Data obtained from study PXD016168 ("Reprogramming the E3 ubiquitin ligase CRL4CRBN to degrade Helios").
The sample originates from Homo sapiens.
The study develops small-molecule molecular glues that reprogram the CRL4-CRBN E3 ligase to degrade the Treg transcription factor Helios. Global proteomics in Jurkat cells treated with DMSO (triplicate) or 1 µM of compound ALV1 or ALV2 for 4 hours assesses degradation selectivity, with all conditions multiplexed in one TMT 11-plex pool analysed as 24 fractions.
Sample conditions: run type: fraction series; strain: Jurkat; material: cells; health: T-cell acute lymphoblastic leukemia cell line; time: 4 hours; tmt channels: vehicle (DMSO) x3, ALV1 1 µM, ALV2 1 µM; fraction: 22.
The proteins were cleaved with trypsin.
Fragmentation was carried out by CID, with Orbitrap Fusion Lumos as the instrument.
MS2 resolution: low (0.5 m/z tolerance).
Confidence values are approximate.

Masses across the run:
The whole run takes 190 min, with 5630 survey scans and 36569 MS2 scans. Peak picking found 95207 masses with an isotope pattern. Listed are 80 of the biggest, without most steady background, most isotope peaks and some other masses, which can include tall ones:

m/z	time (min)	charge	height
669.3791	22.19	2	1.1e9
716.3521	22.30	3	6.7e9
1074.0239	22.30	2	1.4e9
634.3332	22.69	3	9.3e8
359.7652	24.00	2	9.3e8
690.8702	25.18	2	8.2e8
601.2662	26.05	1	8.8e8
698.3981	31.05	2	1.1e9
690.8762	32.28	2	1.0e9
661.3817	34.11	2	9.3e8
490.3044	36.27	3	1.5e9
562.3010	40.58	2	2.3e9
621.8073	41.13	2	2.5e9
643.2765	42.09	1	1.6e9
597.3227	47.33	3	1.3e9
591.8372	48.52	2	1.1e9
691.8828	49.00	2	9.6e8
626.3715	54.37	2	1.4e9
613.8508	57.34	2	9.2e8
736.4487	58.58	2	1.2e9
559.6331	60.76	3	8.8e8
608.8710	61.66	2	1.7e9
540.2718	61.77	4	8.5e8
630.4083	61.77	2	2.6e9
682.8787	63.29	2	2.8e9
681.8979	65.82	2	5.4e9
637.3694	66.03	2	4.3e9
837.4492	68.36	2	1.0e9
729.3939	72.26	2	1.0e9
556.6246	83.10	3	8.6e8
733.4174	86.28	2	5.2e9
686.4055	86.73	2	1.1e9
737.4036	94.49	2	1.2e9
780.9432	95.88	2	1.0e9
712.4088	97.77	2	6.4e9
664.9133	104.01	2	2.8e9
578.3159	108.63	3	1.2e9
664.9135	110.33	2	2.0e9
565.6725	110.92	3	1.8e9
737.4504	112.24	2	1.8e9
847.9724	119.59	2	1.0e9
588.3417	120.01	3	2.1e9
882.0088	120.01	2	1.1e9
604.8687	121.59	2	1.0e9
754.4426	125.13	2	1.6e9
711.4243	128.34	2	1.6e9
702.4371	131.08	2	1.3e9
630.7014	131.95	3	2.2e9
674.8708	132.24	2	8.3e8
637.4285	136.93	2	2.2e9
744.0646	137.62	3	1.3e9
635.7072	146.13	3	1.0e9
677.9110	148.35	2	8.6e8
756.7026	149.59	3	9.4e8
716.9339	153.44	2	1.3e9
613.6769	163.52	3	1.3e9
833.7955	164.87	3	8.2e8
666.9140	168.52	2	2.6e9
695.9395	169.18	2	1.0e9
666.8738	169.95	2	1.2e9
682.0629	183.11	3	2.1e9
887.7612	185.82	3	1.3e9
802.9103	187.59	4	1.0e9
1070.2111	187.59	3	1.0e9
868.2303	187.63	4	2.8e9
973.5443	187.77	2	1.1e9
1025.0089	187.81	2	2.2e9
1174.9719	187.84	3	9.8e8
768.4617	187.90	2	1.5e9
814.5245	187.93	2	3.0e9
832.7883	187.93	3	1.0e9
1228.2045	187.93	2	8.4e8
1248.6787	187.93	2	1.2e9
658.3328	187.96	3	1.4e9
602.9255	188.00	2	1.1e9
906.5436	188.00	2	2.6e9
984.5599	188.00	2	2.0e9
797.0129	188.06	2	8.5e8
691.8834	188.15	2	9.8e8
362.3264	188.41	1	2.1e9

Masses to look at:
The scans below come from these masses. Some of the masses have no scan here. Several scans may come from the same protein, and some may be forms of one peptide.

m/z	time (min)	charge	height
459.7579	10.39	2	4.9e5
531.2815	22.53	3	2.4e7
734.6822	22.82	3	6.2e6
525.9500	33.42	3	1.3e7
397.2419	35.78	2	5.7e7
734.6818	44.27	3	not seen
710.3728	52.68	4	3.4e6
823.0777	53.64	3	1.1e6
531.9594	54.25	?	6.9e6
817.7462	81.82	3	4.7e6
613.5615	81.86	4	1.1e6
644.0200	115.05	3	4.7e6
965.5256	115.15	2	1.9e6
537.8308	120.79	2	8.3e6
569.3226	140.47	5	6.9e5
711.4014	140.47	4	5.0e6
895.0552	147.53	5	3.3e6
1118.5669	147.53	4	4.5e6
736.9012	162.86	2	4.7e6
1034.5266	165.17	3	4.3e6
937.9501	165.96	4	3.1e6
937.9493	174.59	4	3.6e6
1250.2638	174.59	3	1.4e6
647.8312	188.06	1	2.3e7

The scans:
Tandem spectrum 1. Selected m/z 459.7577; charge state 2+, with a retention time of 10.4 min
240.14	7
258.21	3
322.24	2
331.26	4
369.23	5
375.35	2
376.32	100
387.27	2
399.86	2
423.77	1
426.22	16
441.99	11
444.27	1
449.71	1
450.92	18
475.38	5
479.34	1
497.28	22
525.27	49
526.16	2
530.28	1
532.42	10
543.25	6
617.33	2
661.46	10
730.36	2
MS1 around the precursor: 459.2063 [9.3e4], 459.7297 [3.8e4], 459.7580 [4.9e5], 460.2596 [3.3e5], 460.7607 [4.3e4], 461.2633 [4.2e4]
Matches: no confident match

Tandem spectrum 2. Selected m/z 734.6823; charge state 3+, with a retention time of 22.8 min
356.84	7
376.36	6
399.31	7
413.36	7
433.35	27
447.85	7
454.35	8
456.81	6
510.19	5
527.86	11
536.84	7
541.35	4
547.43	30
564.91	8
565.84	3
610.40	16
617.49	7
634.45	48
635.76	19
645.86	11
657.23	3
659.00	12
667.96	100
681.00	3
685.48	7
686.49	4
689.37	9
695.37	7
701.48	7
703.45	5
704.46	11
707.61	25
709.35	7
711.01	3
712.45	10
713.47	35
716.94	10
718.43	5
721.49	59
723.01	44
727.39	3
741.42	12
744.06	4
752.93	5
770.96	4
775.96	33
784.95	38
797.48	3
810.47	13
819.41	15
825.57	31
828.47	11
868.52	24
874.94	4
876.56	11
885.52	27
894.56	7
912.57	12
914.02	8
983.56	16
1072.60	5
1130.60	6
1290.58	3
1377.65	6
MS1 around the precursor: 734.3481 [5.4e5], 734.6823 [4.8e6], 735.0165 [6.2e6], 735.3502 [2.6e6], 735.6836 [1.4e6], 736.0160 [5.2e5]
Matches: {"(tmt)-SHSGNISC(cam)M(ox)DFSSNGK(tmt)": 0.99}
Fragment annotation: 356.84: b_5 2+; 376.36: y_1; 413.36: b_6 2+; 433.35: y_2; 454.35: b_2; 456.81: b_7 2+; 527.86: b_8-H2O 2+; 536.84: b_8 2+; 541.35: b_3; 547.43: y_3; 610.40: b_9 2+; 617.49: y_4-NH3; 634.45: y_4; 645.86: y_9 2+; 659.00: b_10-H2O 2+; 667.96: b_10 2+; 689.37: y_10 2+; 695.37: b_5-NH3; 703.45: y_5-H2O; 704.46: y_5-NH3; 712.45: b_5; 721.49: y_5; 741.42: b_11 2+; 775.96: b_12-H2O 2+; 784.95: b_12 2+; 797.48: a_6; 819.41: b_13-H2O 2+; 825.57: b_6; 828.47: b_13 2+; 868.52: y_6; 874.94: y_14 2+; 876.56: b_14-H2O 2+; 885.52: b_14 2+; 894.56: b_7-H2O; 912.57: b_7; 914.02: b_15 2+; 983.56: y_7; 1072.60: b_8; 1130.60: y_8; 1290.58: y_9; 1377.65: y_10

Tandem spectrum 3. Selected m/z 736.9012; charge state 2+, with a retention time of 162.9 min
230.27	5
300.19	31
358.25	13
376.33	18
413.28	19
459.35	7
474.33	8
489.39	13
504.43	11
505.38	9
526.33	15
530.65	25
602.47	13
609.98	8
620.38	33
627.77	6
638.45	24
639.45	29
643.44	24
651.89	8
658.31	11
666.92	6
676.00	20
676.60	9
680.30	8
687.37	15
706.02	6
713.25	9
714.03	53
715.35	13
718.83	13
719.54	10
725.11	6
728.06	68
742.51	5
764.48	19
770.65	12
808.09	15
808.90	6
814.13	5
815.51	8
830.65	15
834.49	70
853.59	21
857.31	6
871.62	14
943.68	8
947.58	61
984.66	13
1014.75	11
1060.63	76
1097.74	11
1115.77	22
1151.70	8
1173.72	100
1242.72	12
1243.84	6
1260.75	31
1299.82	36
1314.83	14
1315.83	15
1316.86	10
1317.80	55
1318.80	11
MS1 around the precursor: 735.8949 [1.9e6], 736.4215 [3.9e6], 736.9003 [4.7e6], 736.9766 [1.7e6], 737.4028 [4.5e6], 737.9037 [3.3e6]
Matches: {"(tmt)-QFDVDILISGH": 0.99}
Fragment annotation: 300.19: y_3; 358.25: b_1; 413.28: y_4; 505.38: b_2; 526.33: y_5; 602.47: b_3-H2O; 620.38: b_3; 639.45: y_6; 719.54: b_4; 728.06: precursor-H2O 2+; 834.49: b_5; 853.59: y_8; 947.58: b_6; 1060.63: b_7; 1115.77: y_10; 1173.72: b_8; 1242.72: b_9-H2O; 1260.75: b_9; 1299.82: b_10-H2O; 1317.80: b_10; 1318.80: b_10 M+1

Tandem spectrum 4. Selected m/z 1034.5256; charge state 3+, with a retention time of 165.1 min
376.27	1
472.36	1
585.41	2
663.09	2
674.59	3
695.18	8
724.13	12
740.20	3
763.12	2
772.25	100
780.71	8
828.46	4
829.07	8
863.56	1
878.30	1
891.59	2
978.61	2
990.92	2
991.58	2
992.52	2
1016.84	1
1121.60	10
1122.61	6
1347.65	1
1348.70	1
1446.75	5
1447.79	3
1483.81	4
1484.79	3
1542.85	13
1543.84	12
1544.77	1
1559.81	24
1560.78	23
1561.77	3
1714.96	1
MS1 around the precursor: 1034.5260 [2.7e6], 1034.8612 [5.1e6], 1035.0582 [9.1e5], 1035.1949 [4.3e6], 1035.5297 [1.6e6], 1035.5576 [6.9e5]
Matches: {"(tmt)-FEEVEEEPEVIPGPPSESPGM(ox)LTK(tmt)": 0.90}
Fragment annotation: 674.59: b_9 2+; 695.18: y_11 2+; 763.12: y_13-H2O 2+; 772.25: y_13 2+; 828.46: y_14 2+; 863.56: b_5; 891.59: y_6; 978.61: y_7; 1121.60: b_7; 1122.61: b_7 M+1; 1347.65: b_9; 1348.70: b_9 M+1; 1446.75: b_10; 1447.79: b_10 M+1; 1542.85: y_13; 1543.84: y_13 M+1; 1559.81: b_11; 1560.78: b_11 M+1

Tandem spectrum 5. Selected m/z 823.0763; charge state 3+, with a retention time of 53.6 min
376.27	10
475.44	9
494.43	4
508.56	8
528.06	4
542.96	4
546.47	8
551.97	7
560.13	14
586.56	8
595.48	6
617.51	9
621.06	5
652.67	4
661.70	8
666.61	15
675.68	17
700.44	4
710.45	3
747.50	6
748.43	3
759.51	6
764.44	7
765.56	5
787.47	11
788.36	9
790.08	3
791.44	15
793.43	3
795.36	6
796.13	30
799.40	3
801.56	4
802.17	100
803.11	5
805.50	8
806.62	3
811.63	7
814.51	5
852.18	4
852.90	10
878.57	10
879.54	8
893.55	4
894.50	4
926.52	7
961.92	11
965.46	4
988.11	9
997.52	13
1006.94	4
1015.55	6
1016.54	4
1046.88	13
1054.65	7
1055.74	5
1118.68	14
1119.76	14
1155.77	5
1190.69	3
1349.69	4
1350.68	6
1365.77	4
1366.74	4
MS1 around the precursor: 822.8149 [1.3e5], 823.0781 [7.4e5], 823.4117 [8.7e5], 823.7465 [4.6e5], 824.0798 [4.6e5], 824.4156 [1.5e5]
Matches: {"(tmt)-TYPGVMHSSC(cam)PQEM(ox)AAVK(tmt)": 0.99}
Fragment annotation: 376.27: y_1; 475.44: y_2; 494.43: b_2; 546.47: y_3; 551.97: b_8 2+; 560.13: y_8 2+; 595.48: b_9 2+; 617.51: y_4; 666.61: b_10-H2O 2+; 675.68: b_10 2+; 764.44: y_5; 765.56: y_5 M+1; 878.57: b_6; 893.55: y_6; 961.92: b_15 2+; 1015.55: b_7; 1016.54: b_7 M+1; 1046.88: b_17 2+; 1118.68: y_8; 1349.69: b_10; 1365.77: y_10; 1366.74: y_10 M+1

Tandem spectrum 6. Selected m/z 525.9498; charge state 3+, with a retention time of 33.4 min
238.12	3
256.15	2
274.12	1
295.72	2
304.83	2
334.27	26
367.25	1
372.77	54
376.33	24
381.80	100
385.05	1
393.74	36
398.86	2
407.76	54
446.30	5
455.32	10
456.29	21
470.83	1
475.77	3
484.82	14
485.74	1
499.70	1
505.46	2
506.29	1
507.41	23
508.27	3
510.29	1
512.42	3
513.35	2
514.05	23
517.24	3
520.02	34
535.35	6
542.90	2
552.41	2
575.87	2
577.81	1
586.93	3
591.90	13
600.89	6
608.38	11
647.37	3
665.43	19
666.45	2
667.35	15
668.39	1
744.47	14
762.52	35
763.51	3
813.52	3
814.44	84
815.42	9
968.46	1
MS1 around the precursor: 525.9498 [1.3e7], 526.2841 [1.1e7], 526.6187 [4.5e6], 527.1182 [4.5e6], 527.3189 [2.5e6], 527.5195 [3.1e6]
Matches: {"(tmt)-HGQDFPGTMK(tmt)": 0.99}
Fragment annotation: 334.27: b_4 2+; 372.77: y_5-H2O 2+; 376.33: y_1; 381.80: y_5 2+; 407.76: b_5 2+; 446.30: y_6-H2O 2+; 455.32: y_6 2+; 456.29: b_6 2+; 475.77: b_7-H2O 2+; 484.82: b_7 2+; 507.41: y_2; 508.27: y_2 M+1; 520.02: precursor-H2O 3+; 552.41: b_3; 591.90: b_9-H2O 2+; 600.89: b_9 2+; 608.38: y_3; 647.37: y_4-H2O; 665.43: y_4; 666.45: y_4 M+1; 667.35: b_4; 668.39: b_4 M+1; 744.47: y_5-H2O; 762.52: y_5; 763.51: y_5 M+1; 814.44: b_5; 815.42: b_5 M+1; 968.46: b_7

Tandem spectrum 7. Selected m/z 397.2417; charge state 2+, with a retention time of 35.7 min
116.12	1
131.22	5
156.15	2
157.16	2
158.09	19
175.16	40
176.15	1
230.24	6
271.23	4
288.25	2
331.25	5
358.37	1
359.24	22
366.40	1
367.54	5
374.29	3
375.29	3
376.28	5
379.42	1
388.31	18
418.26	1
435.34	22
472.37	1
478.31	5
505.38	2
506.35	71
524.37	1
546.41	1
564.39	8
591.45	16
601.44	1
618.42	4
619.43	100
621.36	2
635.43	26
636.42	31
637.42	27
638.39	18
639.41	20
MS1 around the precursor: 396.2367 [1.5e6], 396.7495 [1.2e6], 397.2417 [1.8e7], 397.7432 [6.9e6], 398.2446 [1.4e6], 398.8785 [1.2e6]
Matches: no confident match

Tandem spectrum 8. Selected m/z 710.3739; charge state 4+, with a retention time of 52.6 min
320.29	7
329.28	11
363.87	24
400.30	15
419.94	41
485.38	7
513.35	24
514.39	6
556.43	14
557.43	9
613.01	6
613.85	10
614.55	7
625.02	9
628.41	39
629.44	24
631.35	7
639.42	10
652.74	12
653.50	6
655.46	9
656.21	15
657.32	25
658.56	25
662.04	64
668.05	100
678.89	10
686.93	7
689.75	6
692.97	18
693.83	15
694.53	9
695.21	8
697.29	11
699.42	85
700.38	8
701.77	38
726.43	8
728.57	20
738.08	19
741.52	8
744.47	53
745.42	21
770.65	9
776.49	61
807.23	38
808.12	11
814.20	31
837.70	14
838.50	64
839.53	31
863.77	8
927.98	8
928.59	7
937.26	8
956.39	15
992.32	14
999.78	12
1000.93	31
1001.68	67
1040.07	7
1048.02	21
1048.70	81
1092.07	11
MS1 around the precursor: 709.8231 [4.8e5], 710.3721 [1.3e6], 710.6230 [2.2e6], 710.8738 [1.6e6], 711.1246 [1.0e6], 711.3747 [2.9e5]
Matches: {"(tmt)-APSATSPSGQLPHHSSTQPLDLAPGR": 0.99}
Fragment annotation: 329.28: y_3; 400.30: y_4; 419.94: y_8 2+; 485.38: b_3; 513.35: y_5; 514.39: y_5 M+1; 556.43: b_4; 628.41: y_6; 639.42: b_5-H2O; 657.32: b_5; 668.05: b_18 3+; 689.75: y_13 2+; 699.42: y_20 3+; 726.43: b_6-H2O; 738.08: b_20 3+; 741.52: y_7; 744.47: b_6; 745.42: b_6 M+1; 776.49: b_21 3+; 807.23: y_15 2+; 838.50: y_8; 839.53: y_8 M+1; 863.77: y_16 2+; 928.59: b_8; 937.26: b_17 2+; 999.78: y_19 2+; 1000.93: b_18 2+; 1048.02: y_20 2+

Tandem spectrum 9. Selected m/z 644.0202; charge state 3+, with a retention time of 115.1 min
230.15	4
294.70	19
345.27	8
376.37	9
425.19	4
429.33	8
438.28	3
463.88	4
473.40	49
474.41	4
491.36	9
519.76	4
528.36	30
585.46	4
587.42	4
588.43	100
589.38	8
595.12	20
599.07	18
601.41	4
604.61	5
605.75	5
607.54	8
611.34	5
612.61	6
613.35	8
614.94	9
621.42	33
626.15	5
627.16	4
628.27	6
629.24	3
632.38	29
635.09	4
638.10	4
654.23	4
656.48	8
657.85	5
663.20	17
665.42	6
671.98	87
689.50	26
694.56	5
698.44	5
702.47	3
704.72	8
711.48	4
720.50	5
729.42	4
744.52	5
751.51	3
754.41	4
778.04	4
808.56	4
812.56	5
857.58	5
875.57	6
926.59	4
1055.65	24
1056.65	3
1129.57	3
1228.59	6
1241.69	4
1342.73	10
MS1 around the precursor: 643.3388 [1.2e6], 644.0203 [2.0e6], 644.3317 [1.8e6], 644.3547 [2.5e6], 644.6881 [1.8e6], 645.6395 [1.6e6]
Matches: {"(tmt)-QLNLNNEWTPDK(tmt)": 0.99}
Fragment annotation: 294.70: y_3 2+; 345.27: y_4 2+; 376.37: y_1; 438.28: y_5 2+; 463.88: b_6 2+; 473.40: y_2-H2O; 491.36: y_2; 528.36: b_7 2+; 585.46: b_3; 588.43: y_3; 589.38: y_3 M+1; 621.42: b_8 2+; 663.20: b_9-H2O 2+; 671.98: b_9 2+; 689.50: y_4; 698.44: b_4; 711.48: b_10-H2O 2+; 720.50: b_10 2+; 812.56: b_5; 857.58: y_5-H2O; 875.57: y_5; 926.59: b_6; 1055.65: b_7; 1056.65: b_7 M+1; 1241.69: b_8; 1342.73: b_9

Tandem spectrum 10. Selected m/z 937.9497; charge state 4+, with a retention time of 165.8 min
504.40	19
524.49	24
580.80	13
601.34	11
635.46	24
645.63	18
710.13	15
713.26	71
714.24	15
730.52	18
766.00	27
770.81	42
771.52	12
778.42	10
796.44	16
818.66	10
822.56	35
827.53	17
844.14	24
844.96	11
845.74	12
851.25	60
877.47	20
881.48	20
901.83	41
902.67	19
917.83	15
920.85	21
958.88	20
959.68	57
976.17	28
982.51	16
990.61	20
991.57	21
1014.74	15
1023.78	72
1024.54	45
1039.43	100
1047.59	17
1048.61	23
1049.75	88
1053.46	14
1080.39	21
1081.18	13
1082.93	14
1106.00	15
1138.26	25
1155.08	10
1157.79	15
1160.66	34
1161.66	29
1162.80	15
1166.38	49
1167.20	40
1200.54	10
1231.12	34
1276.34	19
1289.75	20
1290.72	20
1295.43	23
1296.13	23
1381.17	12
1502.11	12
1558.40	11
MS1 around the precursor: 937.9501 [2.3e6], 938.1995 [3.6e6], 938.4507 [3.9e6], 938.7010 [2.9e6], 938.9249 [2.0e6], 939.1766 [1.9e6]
Matches: {"(tmt)-VTGNEM(ox)LGLEEGDLEDDFDPAQHDQLMQK(tmt)": 0.99}
Fragment annotation: 504.40: y_2; 601.34: b_4; 635.46: y_3; 713.26: y_10 2+ or b_5-NH3; 730.52: b_5 or y_4-H2O; 770.81: y_11 2+; 877.47: b_6; 901.83: y_21 3+ or y_13 2+; 990.61: b_7; 991.57: y_6; 1023.78: y_15 2+; 1047.59: b_8; 1080.39: y_16 2+; 1106.00: b_18 2+; 1160.66: b_9; 1161.66: b_9 M+1; 1166.38: y_18 2+; 1289.75: b_10; 1290.72: b_10 M+1; 1295.43: y_20 2+

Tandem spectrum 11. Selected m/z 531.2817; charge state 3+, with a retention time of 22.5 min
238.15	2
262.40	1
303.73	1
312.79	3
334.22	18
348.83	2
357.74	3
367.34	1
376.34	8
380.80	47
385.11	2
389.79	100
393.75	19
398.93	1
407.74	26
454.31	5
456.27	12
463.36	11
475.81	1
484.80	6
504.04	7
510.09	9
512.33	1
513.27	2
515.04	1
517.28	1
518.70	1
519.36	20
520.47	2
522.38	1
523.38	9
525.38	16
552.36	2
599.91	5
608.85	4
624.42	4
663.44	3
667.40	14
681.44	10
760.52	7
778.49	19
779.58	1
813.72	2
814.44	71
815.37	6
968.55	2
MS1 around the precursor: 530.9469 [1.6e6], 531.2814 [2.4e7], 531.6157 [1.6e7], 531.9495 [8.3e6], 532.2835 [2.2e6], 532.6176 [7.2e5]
Against scan 6, this peptide measures about 16.00 Da heavier. Shared peaks include that scan's b_4, b_4 2+, b_5, b_5 2+, b_6 2+, b_7, b_7 2+ and y_1. Moved by the same mass, divided by the ion's charge: that scan's b_9 2+ to 608.85, y_2 to 523.38, y_3 to 624.42, y_4 to 681.44, y_5 to 778.49.
Matches: {"(tmt)-HGQDFPGTM(ox)K(tmt)": 0.99}
Fragment annotation: 312.79: y_3 2+; 334.22: b_4 2+; 376.34: y_1; 380.80: y_5-H2O 2+; 389.79: y_5 2+; 407.74: b_5 2+; 454.31: y_6-H2O 2+; 456.27: b_6 2+; 463.36: y_6 2+; 484.80: b_7 2+; 523.38: y_2; 525.38: precursor-H2O 3+; 599.91: b_9-H2O 2+; 608.85: b_9 2+; 624.42: y_3; 663.44: y_4-H2O; 667.40: b_4; 681.44: y_4; 760.52: y_5-H2O; 778.49: y_5; 779.58: y_5 M+1; 814.44: b_5; 815.37: b_5 M+1; 968.55: b_7

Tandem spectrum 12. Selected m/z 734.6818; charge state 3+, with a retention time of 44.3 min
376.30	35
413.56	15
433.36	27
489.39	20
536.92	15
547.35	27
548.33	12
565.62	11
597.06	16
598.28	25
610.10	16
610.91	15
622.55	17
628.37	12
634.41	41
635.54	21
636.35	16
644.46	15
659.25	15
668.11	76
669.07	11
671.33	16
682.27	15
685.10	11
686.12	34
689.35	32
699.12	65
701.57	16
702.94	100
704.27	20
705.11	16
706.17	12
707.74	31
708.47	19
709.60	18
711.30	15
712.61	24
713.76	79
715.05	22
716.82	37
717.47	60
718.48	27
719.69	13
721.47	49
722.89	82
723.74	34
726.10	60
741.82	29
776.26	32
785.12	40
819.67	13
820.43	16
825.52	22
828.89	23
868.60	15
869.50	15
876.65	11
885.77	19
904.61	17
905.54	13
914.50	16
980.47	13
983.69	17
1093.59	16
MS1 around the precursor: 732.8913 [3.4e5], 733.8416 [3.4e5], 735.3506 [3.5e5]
Same precursor as scan 2, but 21 min later. Recurring here: scan 2's b_12 2+, y_1, y_2, y_3, y_4, y_5, y_6 and y_10 2+.
Matches: {"(tmt)-SHSGNISC(cam)M(ox)DFSSNGK(tmt)": 0.99}
Fragment annotation: 376.30: y_1; 433.36: y_2; 536.92: b_8 2+; 547.35: y_3; 548.33: y_3 M+1; 598.28: b_4; 634.41: y_4; 635.54: y_4 M+1; 668.11: b_10 2+; 689.35: y_10 2+; 721.47: y_5; 741.82: b_11 2+; 785.12: b_12 2+; 825.52: b_6; 868.60: y_6

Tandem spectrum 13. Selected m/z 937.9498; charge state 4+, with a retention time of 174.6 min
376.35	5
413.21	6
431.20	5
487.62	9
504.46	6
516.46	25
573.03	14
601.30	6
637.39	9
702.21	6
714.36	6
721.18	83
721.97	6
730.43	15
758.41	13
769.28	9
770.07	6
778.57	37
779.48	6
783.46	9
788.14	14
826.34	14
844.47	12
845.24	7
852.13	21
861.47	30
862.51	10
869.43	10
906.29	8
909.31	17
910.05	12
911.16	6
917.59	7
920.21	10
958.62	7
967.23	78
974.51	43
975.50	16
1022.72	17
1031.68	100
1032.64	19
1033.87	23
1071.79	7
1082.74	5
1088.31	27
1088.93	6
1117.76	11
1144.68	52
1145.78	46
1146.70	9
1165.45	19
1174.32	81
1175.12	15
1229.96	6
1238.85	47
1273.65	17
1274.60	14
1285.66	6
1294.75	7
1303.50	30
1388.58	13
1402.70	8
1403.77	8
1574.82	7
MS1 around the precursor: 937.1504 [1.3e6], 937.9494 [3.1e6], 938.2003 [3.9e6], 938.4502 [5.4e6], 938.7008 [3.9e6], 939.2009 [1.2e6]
Matches: {"(tmt)-VTGNEMLGLEEGDLEDDFDPAQHDQLM(ox)QK(tmt)": 0.99}
Fragment annotation: 376.35: y_1; 516.46: b_8 2+; 573.03: y_7 2+ or b_9 2+; 601.30: b_4; 721.18: y_10 2+; 730.43: b_5; 778.57: y_11 2+; 783.46: y_18 3+; 788.14: b_13 2+; 826.34: y_19 3+; 844.47: b_14 2+ or b_6-NH3; 852.13: y_12 2+; 861.47: b_6; 862.51: b_6 M+1; 869.43: y_20 3+; 909.31: b_15 2+ or y_13 2+; 967.23: y_14 2+; 974.51: b_7; 975.50: b_7 M+1; 1022.72: y_15-H2O 2+; 1031.68: y_15 2+; 1088.31: y_16 2+ or y_26 3+; 1144.68: y_7 or b_9; 1174.32: y_18 2+; 1238.85: y_19 2+; 1273.65: b_10; 1274.60: b_10 M+1; 1303.50: y_20 2+ or b_22 2+; 1388.58: y_22 2+; 1402.70: b_11; 1403.77: b_11 M+1; 1574.82: b_13

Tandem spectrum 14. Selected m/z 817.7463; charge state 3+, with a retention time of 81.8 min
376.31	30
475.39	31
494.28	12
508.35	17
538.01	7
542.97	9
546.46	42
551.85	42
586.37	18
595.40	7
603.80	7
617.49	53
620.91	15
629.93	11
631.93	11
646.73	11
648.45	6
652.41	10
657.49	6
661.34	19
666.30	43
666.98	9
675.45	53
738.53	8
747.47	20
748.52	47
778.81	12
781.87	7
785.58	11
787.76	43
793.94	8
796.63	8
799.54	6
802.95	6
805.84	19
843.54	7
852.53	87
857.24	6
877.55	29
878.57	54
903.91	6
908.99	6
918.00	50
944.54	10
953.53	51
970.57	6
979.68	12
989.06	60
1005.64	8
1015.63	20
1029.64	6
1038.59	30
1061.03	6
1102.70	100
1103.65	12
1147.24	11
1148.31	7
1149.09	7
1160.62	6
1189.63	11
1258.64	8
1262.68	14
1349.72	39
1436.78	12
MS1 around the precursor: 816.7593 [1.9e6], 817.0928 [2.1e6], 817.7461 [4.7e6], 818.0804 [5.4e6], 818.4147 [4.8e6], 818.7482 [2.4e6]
Relative to scan 5, this peptide measures about 15.99 Da lighter. The peaks in common include that scan's b_2, b_6, b_7, b_9 2+, y_1, y_2, y_3 and y_4. Shifted by that mass, divided by the ion's charge: scan 5's b_15 2+ to 953.53, b_17 2+ to 1038.59, y_5 to 748.52, y_6 to 877.55, y_8 to 1102.70.
Matches: {"(tmt)-TYPGVMHSSC(cam)PQEMAAVK(tmt)": 0.99}
Fragment annotation: 376.31: y_1; 475.39: y_2; 494.28: b_2; 508.35: b_7 2+; 546.46: y_3; 551.85: b_8 2+ or y_8 2+; 586.37: b_9-H2O 2+; 595.40: b_9 2+; 617.49: y_4; 631.93: y_9 2+; 648.45: b_4; 675.45: y_10 2+ or b_10 2+; 747.47: b_5; 748.52: y_5; 787.76: y_12 2+ or b_12 2+; 843.54: b_13-H2O 2+; 852.53: b_13 2+; 877.55: y_6; 878.57: b_6; 908.99: b_14-H2O 2+; 918.00: b_14 2+; 944.54: b_15-H2O 2+; 953.53: b_15 2+; 970.57: y_16-H2O 2+; 979.68: y_16 2+; 989.06: b_16 2+; 1005.64: y_7; 1015.63: b_7; 1029.64: b_17-H2O 2+; 1038.59: b_17 2+; 1061.03: y_17 2+; 1102.70: y_8; 1103.65: y_8 M+1; 1189.63: b_9; 1262.68: y_9; 1349.72: y_10 or b_10; 1436.78: y_11

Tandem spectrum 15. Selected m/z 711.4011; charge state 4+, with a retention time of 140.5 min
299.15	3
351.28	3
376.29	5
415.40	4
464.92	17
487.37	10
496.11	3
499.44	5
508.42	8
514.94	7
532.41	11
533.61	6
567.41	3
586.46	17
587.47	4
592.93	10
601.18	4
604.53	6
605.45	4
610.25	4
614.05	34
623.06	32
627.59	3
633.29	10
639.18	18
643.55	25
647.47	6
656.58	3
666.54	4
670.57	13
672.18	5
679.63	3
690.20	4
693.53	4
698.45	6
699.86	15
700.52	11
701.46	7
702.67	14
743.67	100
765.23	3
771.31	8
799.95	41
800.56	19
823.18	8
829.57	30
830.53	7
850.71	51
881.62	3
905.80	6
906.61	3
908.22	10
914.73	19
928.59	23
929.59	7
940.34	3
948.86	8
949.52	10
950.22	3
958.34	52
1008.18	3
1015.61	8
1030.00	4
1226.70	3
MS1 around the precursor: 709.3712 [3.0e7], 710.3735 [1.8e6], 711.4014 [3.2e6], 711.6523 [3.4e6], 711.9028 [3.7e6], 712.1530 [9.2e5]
Matches: {"(tmt)-VSAVDQVSQTISLTRPFHN(deam)GVK(tmt)": 0.95}
Fragment annotation: 376.29: y_1; 464.92: b_7 2+; 487.37: b_3; 508.42: b_8 2+; 514.94: y_7 2+; 532.41: y_3; 586.46: b_4; 587.47: b_4 M+1; 592.93: y_8 2+; 623.06: b_10 2+; 639.18: y_15 3+; 643.55: y_9 2+; 647.47: y_4; 670.57: b_11-H2O 2+; 679.63: b_11 2+; 699.86: y_10 2+; 743.67: y_11 2+; 799.95: y_12 2+; 823.18: b_21 3+; 829.57: b_6; 830.53: b_6 M+1; 850.71: y_13 2+; 908.22: b_15 2+; 914.73: y_14 2+; 928.59: b_7; 929.59: b_7 M+1; 949.52: y_15-NH3 2+ or y_15-H2O 2+; 958.34: y_15 2+; 1015.61: b_8; 1226.70: b_10-H2O

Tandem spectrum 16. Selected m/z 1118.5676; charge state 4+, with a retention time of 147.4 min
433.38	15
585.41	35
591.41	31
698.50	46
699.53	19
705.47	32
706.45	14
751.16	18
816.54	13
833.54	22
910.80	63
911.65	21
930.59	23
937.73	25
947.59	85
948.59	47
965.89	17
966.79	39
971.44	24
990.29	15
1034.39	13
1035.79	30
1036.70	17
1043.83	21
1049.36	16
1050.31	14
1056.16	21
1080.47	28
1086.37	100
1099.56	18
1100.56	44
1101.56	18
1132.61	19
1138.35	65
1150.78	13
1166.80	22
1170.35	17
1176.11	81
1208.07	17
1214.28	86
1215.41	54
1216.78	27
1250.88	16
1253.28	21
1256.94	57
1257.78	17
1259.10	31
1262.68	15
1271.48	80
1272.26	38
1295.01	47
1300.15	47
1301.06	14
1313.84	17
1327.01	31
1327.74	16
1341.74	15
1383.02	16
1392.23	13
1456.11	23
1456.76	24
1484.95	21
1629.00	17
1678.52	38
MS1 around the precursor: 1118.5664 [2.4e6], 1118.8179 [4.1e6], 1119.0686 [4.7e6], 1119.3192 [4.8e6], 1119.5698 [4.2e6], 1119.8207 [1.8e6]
Matches: {"(tmt)-ILEIPGPGDNQHFGDLHQTELGPSGAGC(cam)QVGINQNGTGK(tmt)": 0.99}
Fragment annotation: 433.38: y_2; 585.41: b_3; 591.41: y_4; 698.50: b_4; 699.53: b_4 M+1; 705.47: y_5; 706.45: y_5 M+1; 751.16: b_12 2+; 833.54: y_6; 910.80: b_15 2+; 930.59: y_7-NH3; 937.73: y_17 2+; 947.59: y_7; 948.59: y_7 M+1; 1035.79: b_17 2+; 1099.56: b_18 2+ or y_9-H2O; 1216.78: y_10; 1271.48: b_21 2+; 1300.15: b_22 2+; 1327.01: y_24 2+; 1327.74: y_11-NH3; 1456.11: b_26 2+

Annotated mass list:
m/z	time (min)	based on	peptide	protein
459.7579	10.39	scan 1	unknown	-
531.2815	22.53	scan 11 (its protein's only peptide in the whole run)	(tmt)-HGQDFPGTM(ox)K(tmt)	VAV1 (rests on one peptide)
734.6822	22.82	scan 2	(tmt)-SHSGNISC(cam)M(ox)DFSSNGK(tmt)	TBL2
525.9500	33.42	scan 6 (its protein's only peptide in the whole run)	(tmt)-HGQDFPGTMK(tmt)	VAV1 (rests on one peptide)
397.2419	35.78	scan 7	unknown	-
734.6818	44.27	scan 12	(tmt)-SHSGNISC(cam)M(ox)DFSSNGK(tmt)	TBL2
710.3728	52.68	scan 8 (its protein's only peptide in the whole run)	(tmt)-APSATSPSGQLPHHSSTQPLDLAPGR	ATXN1L (rests on one peptide)
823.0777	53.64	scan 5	(tmt)-TYPGVMHSSC(cam)PQEM(ox)AAVK(tmt)	LYPLA2
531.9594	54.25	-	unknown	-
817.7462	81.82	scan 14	(tmt)-TYPGVMHSSC(cam)PQEMAAVK(tmt)	LYPLA2
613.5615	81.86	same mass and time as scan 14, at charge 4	(tmt)-TYPGVMHSSC(cam)PQEMAAVK(tmt)	LYPLA2
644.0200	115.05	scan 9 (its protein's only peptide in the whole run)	(tmt)-QLNLNNEWTPDK(tmt)	LRRC8C (rests on one peptide)
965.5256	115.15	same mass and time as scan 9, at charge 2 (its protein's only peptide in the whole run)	(tmt)-QLNLNNEWTPDK(tmt)	LRRC8C (rests on one peptide)
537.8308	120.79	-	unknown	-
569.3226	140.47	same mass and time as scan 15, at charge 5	(tmt)-VSAVDQVSQTISLTRPFHN(deam)GVK(tmt)	EDC3
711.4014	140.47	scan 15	(tmt)-VSAVDQVSQTISLTRPFHN(deam)GVK(tmt)	EDC3
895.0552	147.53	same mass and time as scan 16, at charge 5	(tmt)-ILEIPGPGDNQHFGDLHQTELGPSGAGC(cam)QVGINQNGTGK(tmt)	EDC3
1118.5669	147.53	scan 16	(tmt)-ILEIPGPGDNQHFGDLHQTELGPSGAGC(cam)QVGINQNGTGK(tmt)	EDC3
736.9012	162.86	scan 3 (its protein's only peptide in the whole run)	(tmt)-QFDVDILISGH	VPS29 (rests on one peptide)
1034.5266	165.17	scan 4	(tmt)-FEEVEEEPEVIPGPPSESPGM(ox)LTK(tmt)	PRPF3
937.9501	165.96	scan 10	(tmt)-VTGNEM(ox)LGLEEGDLEDDFDPAQHDQLMQK(tmt)	KRI1
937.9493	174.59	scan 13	(tmt)-VTGNEMLGLEEGDLEDDFDPAQHDQLM(ox)QK(tmt)	KRI1
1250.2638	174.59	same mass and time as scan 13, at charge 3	(tmt)-VTGNEMLGLEEGDLEDDFDPAQHDQLM(ox)QK(tmt)	KRI1
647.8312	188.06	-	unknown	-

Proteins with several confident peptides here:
- Scans 15 and 16: 2 peptides of Enhancer of mRNA-decapping protein 3 (EDC3, Q96F86). These scans cover residues 25-46 and 64-102 of its 508 residues.